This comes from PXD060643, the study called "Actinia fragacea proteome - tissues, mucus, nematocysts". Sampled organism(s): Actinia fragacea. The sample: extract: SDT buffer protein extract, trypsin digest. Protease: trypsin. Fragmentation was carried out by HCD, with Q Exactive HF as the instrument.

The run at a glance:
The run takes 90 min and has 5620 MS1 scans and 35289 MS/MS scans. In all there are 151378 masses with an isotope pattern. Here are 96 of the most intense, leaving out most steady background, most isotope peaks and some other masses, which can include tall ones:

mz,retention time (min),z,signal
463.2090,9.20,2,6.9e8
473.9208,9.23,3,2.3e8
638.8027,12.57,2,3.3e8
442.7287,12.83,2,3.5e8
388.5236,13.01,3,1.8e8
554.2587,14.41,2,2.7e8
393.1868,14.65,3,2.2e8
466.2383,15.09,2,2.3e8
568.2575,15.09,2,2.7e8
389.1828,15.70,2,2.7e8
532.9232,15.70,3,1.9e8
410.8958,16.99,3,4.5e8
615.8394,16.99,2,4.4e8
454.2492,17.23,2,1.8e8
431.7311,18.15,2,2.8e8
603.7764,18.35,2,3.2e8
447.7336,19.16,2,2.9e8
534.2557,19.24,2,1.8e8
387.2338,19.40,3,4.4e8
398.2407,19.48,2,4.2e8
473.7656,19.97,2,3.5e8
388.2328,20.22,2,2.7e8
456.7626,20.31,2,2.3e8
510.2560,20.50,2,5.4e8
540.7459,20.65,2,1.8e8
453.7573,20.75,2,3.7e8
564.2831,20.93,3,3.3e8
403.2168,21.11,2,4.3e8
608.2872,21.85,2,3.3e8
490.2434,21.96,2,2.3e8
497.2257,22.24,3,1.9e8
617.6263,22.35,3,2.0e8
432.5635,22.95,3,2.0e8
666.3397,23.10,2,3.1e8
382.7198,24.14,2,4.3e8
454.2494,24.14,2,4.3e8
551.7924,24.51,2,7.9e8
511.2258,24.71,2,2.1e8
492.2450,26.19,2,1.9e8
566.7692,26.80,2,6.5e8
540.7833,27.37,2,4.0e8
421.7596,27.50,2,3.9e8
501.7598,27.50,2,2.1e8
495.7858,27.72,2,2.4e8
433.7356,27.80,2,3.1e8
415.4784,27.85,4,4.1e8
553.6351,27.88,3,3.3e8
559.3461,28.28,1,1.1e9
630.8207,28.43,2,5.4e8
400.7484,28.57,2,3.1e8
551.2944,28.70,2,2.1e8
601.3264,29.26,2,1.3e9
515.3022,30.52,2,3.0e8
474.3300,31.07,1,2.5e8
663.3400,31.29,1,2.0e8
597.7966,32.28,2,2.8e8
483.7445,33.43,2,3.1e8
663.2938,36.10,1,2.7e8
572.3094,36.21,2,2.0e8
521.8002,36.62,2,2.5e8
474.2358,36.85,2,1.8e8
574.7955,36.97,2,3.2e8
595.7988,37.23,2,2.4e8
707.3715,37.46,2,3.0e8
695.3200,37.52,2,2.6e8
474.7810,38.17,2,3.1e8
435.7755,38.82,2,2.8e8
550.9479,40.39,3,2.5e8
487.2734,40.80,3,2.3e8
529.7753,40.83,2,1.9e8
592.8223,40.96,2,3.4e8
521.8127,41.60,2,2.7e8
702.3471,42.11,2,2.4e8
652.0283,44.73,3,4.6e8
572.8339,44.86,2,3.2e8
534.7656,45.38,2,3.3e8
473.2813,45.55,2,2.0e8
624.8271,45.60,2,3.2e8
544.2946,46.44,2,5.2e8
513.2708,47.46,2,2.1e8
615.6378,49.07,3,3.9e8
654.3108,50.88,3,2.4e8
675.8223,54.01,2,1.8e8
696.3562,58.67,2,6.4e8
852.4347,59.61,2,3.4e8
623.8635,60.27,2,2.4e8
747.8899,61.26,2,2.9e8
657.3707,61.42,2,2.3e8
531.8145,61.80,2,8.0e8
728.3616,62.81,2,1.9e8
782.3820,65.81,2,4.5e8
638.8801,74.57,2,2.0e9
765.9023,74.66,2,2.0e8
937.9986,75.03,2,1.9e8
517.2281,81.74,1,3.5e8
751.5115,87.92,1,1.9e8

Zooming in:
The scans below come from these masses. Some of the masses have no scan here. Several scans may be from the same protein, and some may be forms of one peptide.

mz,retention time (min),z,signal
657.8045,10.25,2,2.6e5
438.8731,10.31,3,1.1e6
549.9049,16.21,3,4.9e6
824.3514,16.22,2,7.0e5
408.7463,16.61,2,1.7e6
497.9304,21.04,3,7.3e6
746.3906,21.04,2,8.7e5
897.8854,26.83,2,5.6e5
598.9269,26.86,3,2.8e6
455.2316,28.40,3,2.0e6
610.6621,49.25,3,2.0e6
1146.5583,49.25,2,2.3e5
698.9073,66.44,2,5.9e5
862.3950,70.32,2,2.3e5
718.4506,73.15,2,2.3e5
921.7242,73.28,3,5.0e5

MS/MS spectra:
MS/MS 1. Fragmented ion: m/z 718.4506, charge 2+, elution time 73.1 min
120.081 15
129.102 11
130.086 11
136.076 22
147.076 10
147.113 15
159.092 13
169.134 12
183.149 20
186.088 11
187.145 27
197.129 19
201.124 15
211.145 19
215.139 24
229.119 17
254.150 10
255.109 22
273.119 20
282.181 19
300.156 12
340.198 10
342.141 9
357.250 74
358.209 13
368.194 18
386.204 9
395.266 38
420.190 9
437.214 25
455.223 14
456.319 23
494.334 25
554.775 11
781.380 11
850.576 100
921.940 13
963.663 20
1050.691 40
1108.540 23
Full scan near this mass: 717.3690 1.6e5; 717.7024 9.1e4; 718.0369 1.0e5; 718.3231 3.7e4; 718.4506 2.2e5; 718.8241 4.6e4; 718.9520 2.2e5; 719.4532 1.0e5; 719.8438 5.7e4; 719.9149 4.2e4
Assignment: AGGSLSLPIAIVPIK (near certain)
Peak identities:
- 129.102: y1-H2O
- 130.086: y1-NH3
- 147.113: y1
- 169.134: int. VP-CO
- 183.149: int. LP-CO
- 186.088: b3
- 197.129: int. VP
- 201.124: int. SL
- 211.145: int. LP
- 255.109: b4-H2O
- 273.119: b4
- 282.181: int. PIA
- 357.250: y3
- 358.209: a5
- 368.194: b5-H2O
- 386.204: b5
- 395.266: int. LPIA
- 455.223: b6-H2O
- 456.319: y4
- 494.334: int. PIAIV
- 850.576: y8
- 963.663: y9
- 1050.691: y10

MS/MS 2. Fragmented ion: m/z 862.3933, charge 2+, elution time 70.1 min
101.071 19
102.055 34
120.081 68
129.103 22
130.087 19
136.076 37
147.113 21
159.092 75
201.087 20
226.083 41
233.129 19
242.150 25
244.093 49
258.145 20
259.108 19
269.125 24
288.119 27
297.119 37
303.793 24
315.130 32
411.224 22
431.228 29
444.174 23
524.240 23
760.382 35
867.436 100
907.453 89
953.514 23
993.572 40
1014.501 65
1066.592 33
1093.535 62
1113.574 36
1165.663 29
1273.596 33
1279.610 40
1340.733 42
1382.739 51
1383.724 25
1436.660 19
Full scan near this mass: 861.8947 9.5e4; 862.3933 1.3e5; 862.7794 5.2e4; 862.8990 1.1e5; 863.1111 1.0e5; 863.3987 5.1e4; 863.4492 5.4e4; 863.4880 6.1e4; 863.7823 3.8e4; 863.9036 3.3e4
Assignment: TGEYC(+57.02)VFPFVYEGR (very likely)
Peak identities:
- 102.055: Imm-E
- 120.081: Imm-F
- 136.076: Imm-Y
- 288.119: b3
- 524.240: y4
- 867.436: y7
- 1014.501: y8
- 1113.574: y9
- 1273.596: y10
- 1436.660: y11

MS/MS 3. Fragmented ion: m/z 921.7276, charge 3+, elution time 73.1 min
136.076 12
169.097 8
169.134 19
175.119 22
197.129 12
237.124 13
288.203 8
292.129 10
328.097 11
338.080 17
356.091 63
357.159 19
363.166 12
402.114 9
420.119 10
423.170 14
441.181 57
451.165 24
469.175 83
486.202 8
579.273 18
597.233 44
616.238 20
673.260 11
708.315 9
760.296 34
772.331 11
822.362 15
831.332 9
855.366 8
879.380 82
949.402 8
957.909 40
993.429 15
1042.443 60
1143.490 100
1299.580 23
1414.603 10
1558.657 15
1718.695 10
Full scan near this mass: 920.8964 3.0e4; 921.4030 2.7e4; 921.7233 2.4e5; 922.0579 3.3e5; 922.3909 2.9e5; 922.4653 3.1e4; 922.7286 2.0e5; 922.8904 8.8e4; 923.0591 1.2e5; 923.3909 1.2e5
Assignment: no peptide assigned

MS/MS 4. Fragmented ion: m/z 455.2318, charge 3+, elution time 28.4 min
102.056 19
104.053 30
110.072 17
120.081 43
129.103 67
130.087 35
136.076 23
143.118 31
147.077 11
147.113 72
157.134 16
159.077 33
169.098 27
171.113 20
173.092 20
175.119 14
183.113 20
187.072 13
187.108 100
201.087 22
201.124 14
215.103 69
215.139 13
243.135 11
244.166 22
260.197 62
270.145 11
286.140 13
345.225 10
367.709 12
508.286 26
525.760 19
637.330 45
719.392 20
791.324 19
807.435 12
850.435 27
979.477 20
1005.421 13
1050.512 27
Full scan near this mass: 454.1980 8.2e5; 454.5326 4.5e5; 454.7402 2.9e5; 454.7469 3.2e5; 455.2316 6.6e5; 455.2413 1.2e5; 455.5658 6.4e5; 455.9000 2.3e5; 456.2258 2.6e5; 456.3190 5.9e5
Assignment: VDVAEMSKEDIK (near certain)
Peak identities:
- 102.056: Imm-E
- 104.053: Imm-M
- 129.103: y1-H2O
- 130.087: y1-NH3
- 143.118: int. VA-CO
- 147.113: y1
- 171.113: int. VA
- 173.092: int. AE-CO
- 187.108: a2
- 201.087: int. AE
- 215.103: b2
- 260.197: y2
- 286.140: int. DVA
- 525.760: y9++
- 719.392: y6
- 850.435: y7
- 979.477: y8
- 1050.512: y9

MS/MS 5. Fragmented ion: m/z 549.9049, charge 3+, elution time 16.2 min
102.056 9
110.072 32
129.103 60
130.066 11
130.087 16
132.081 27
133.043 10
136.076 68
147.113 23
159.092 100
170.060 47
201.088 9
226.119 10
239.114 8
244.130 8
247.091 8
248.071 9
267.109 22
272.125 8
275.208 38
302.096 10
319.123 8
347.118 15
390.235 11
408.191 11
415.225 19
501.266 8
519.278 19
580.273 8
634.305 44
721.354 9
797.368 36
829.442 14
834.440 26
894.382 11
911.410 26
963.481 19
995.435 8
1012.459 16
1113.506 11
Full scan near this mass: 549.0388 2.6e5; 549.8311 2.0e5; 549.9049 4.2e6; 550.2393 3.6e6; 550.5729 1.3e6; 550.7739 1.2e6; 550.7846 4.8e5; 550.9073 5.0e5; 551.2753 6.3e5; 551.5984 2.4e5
Assignment: WC(+57.02)STTTNYDEDKK (near certain)
Peak identities:
- 102.056: Imm-E
- 129.103: y1-H2O
- 130.087: y1-NH3
- 133.043: Imm-C(cam)
- 136.076: Imm-Y
- 147.113: y1
- 159.092: Imm-W
- 244.130: int. DK
- 248.071: int. C(+57.02)S
- 275.208: y2
- 319.123: a2
- 347.118: b2
- 390.235: y3
- 501.266: y4-H2O
- 519.278: y4
- 634.305: y5
- 797.368: y6
- 894.382: y7-NH3
- 911.410: y7
- 995.435: y8-NH3
- 1012.459: y8
- 1113.506: y9

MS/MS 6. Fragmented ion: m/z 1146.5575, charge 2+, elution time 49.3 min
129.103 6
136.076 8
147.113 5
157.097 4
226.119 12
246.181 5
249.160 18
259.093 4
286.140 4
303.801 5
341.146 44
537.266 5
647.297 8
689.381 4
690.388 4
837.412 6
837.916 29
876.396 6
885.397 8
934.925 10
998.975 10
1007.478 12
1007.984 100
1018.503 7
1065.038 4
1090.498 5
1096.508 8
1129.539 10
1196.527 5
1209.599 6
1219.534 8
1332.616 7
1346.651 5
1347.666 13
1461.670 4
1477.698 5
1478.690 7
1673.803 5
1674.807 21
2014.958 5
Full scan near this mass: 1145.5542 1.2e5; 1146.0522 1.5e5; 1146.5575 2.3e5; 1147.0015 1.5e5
Assignment: YIPGADPVMHLYDEEGKEVK picked at isotope +2 (very likely)
Peak identities:
- 129.103: y1-H2O
- 136.076: Imm-Y
- 147.113: y1
- 226.119: int. PGA
- 246.181: y2
- 249.160: a2
- 341.146: int. PGAD
- 537.266: int. PGADPV
- 689.381: y6
- 690.388: y6 iso1
- 837.412: y14++
- 837.916: y14++ iso1
- 885.397: b16-H2O++
- 998.975: y18-NH3++
- 1007.478: y18++
- 1007.984: y18++ iso1
- 1096.508: y9
- 1209.599: y10
- 1346.651: y11
- 1347.666: y11 iso1
- 1477.698: y12
- 1478.690: y12 iso1
- 1673.803: y14
- 1674.807: y14 iso1

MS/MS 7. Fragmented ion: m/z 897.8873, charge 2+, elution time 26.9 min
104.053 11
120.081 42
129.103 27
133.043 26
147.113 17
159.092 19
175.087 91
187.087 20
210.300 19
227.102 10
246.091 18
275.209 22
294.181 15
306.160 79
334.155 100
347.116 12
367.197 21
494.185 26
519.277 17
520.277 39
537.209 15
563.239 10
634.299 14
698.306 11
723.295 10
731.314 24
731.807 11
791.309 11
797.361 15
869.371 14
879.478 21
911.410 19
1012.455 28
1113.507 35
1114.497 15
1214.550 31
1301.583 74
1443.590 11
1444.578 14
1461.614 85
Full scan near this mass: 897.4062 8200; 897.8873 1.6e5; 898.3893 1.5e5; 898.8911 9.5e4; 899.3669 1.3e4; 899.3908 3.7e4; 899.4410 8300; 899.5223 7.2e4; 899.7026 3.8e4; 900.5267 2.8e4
Relative to scan 5, this peptide measures about 147.07 Da heavier. Shared peaks include that scan's y1, y2, y4, y5, y6, y7, y8 and y9. Shifted by that mass: scan 5's b2 to 494.185 (b3 here).
Assignment: FWC(+57.02)STTTNYDEDKK (near certain)
Peak identities:
- 120.081: Imm-F
- 129.103: y1-H2O
- 133.043: Imm-C(cam)
- 147.113: y1
- 159.092: Imm-W
- 275.209: y2
- 306.160: a2
- 334.155: b2
- 347.116: int. WC(+57.02)
- 494.185: b3
- 519.277: y4
- 634.299: y5
- 731.314: y12++
- 797.361: y6
- 911.410: y7
- 1012.455: y8
- 1113.507: y9
- 1214.550: y10
- 1301.583: y11
- 1443.590: y12-H2O
- 1444.578: y12-NH3
- 1461.614: y12

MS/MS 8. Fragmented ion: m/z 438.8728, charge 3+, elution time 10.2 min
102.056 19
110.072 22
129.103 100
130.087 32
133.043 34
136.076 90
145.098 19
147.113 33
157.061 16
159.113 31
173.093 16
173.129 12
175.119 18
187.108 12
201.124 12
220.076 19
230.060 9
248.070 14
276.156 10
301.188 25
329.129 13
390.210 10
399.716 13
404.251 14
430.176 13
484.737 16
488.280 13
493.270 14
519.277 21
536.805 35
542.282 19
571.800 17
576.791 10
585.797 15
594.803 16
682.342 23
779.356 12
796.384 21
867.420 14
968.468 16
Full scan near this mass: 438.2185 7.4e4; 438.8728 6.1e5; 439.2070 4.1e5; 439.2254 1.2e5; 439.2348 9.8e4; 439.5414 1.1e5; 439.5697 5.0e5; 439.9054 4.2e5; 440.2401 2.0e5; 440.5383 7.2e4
Assignment: C(+57.02)SVTANYDKEK (near certain)
Peak identities:
- 102.056: Imm-E
- 129.103: y1-H2O
- 130.087: y1-NH3
- 133.043: a1
- 136.076: Imm-Y
- 145.098: int. TA-CO
- 147.113: y1
- 159.113: int. SV-CO
- 173.093: int. TA
- 173.129: int. VT-CO
- 187.108: int. SV
- 201.124: int. VT
- 220.076: a2
- 230.060: b2-H2O
- 248.070: b2
- 276.156: y2
- 329.129: b3-H2O
- 404.251: y3
- 430.176: b4-H2O
- 484.737: y8++
- 519.277: y4
- 682.342: y5
- 779.356: y6-NH3
- 796.384: y6
- 867.420: y7
- 968.468: y8

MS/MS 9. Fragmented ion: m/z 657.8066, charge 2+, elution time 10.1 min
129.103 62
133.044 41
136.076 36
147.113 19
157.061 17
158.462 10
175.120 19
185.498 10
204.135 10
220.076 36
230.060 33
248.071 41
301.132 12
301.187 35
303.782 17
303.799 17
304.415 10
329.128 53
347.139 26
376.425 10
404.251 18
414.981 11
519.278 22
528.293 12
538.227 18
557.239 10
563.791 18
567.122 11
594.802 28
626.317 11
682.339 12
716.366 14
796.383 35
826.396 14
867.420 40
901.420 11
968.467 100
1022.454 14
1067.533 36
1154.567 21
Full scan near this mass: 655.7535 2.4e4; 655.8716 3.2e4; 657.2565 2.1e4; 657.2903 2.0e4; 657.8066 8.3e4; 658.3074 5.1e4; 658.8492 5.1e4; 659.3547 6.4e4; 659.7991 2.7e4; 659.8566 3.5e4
The same neutral mass as scan 8, in a different charge state and at about the same time. Shared peaks include scan 8's b2, y1, y3, y4, y5, y6, y7 and y8.
Assignment: C(+57.02)SVTANYDKEK (near certain)
Peak identities:
- 129.103: y1-H2O
- 133.044: a1
- 136.076: Imm-Y
- 147.113: y1
- 220.076: a2
- 230.060: b2-H2O
- 248.071: b2
- 329.128: b3-H2O
- 347.139: b3
- 404.251: y3
- 519.278: y4
- 682.339: y5
- 796.383: y6
- 867.420: y7
- 968.467: y8
- 1067.533: y9
- 1154.567: y10

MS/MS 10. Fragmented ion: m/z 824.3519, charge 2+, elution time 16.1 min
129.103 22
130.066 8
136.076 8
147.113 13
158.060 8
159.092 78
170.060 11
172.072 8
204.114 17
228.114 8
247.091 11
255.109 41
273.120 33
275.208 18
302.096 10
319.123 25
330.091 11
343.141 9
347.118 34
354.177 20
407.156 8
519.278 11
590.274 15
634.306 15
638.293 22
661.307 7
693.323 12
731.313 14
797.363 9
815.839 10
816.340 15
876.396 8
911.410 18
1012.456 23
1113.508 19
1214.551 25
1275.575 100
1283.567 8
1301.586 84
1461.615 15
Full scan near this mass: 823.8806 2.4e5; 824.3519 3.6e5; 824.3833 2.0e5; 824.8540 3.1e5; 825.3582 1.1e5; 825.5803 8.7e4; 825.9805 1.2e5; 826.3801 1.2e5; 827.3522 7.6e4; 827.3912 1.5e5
Same neutral mass as scan 5, in a different charge state and at about the same time. Recurring here: that scan's y1, y2, y4, y5, y6, y7, y8 and y9.
Assignment: WC(+57.02)STTTNYDEDKK (near certain)
Peak identities:
- 129.103: y1-H2O
- 136.076: Imm-Y
- 147.113: y1
- 159.092: Imm-W
- 275.208: y2
- 319.123: a2
- 347.118: b2
- 519.278: y4
- 634.306: y5
- 731.313: y12++
- 797.363: y6
- 815.839: prec-NH3++
- 816.340: prec-NH3++ iso1
- 911.410: y7
- 1012.456: y8
- 1113.508: y9
- 1214.551: y10
- 1283.567: y11-H2O
- 1301.586: y11
- 1461.615: y12

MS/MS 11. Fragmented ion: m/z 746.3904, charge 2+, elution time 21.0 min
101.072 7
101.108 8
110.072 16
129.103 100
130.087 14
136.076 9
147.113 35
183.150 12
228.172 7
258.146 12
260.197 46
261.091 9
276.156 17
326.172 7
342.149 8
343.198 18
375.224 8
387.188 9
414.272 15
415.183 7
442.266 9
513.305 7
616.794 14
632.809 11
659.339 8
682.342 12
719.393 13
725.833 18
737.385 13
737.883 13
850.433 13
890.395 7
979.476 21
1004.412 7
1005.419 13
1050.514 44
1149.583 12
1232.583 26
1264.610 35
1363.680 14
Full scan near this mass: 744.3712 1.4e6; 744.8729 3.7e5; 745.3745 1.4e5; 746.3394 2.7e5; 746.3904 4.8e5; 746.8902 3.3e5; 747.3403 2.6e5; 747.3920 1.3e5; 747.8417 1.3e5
Compared with scan 4, the neutral mass is about 128.09 Da heavier. Recurring here: scan 4's y1, y2, y6, y7, y8 and y9. Moved by the same mass: that scan's b2 to 343.198 (b3 here).
Assignment: KVDVAEMSKEDIK (near certain)
Peak identities:
- 101.108: a1
- 129.103: y1-H2O
- 130.087: y1-NH3
- 147.113: y1
- 228.172: b2
- 258.146: int. KE
- 260.197: y2
- 261.091: int. EM
- 326.172: b3-NH3
- 343.198: b3
- 375.224: y3
- 414.272: a4
- 415.183: int. DVAE
- 442.266: b4
- 513.305: b5
- 616.794: b11++
- 632.809: y11++
- 682.342: y12++
- 719.393: y6
- 737.385: prec-H2O++
- 737.883: prec-NH3++
- 850.433: y7
- 979.476: y8
- 1050.514: y9
- 1149.583: y10
- 1232.583: b11
- 1264.610: y11
- 1363.680: y12

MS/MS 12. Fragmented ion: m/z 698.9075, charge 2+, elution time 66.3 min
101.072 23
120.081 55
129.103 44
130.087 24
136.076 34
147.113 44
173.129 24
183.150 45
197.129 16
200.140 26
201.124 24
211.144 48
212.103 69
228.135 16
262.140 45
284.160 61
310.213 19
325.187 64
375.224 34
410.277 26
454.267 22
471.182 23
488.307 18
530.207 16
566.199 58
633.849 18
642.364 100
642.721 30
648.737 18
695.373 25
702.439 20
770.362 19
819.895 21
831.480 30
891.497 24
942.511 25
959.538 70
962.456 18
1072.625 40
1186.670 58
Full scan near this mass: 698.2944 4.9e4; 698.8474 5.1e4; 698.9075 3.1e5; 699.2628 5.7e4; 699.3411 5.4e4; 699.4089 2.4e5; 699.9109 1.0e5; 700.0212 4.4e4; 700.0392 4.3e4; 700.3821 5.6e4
Assignment: LPNIQELTILDK (near certain)
Peak identities:
- 101.072: Imm-Q
- 129.103: y1-H2O
- 130.087: y1-NH3
- 147.113: y1
- 183.150: a2
- 200.140: int. NI-CO
- 211.144: b2
- 212.103: int. PN
- 228.135: int. NI
- 262.140: y2
- 325.187: b3
- 375.224: y3
- 488.307: y4
- 633.849: y11-NH3++
- 642.364: y11++
- 695.373: b6
- 702.439: y6
- 831.480: y7
- 891.497: b8-H2O
- 942.511: y8-NH3
- 959.538: y8
- 1072.625: y9
- 1186.670: y10

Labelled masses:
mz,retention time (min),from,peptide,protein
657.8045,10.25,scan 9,C(+57.02)SVTANYDKEK,Epididymal sperm-binding protein 1-like (A0A6P8HCV8)
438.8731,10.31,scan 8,C(+57.02)SVTANYDKEK,Epididymal sperm-binding protein 1-like (A0A6P8HCV8)
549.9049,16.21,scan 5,WC(+57.02)STTTNYDEDKK,Epididymal sperm-binding protein 1-like (A0A6P8HCV8)
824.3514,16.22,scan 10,WC(+57.02)STTTNYDEDKK,Epididymal sperm-binding protein 1-like (A0A6P8HCV8)
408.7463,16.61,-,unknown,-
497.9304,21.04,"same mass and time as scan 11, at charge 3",KVDVAEMSKEDIK,Glutamic acid-rich protein-like (A0A6P8J654)
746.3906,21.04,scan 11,KVDVAEMSKEDIK,Glutamic acid-rich protein-like (A0A6P8J654)
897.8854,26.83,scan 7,FWC(+57.02)STTTNYDEDKK,Epididymal sperm-binding protein 1-like (A0A6P8HCV8)
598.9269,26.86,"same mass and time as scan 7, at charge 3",FWC(+57.02)STTTNYDEDKK,Epididymal sperm-binding protein 1-like (A0A6P8HCV8)
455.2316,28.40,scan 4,VDVAEMSKEDIK,Glutamic acid-rich protein-like (A0A6P8J654)
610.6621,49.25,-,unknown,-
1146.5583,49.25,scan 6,YIPGADPVMHLYDEEGKEVK picked at isotope +2,Glutamic acid-rich protein-like (A0A6P8J654)
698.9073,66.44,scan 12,LPNIQELTILDK,Metalloendopeptidase (A0A6P8IPE1)
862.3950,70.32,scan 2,TGEYC(+57.02)VFPFVYEGR,Epididymal sperm-binding protein 1-like (A0A6P8HCV8)
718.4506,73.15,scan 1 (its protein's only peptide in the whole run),AGGSLSLPIAIVPIK,Complement C3-like isoform X1 (A0A6P8J3B6) (rests on one peptide)
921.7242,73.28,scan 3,unknown,-

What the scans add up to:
- Scans 2, 5, 7, 8, 9 and 10: 4 peptides of Epididymal sperm-binding protein 1-like (LOC116287957, A0A6P8HCV8, Actinia tenebrosa). These scans cover residues 218-231, 249-262 and 277-287 of its 294 residues.
- Scans 4, 6 and 11: 3 peptides of Glutamic acid-rich protein-like (LOC116308865, A0A6P8J654, Actinia tenebrosa). These scans cover residues 56-88 of its 157 residues.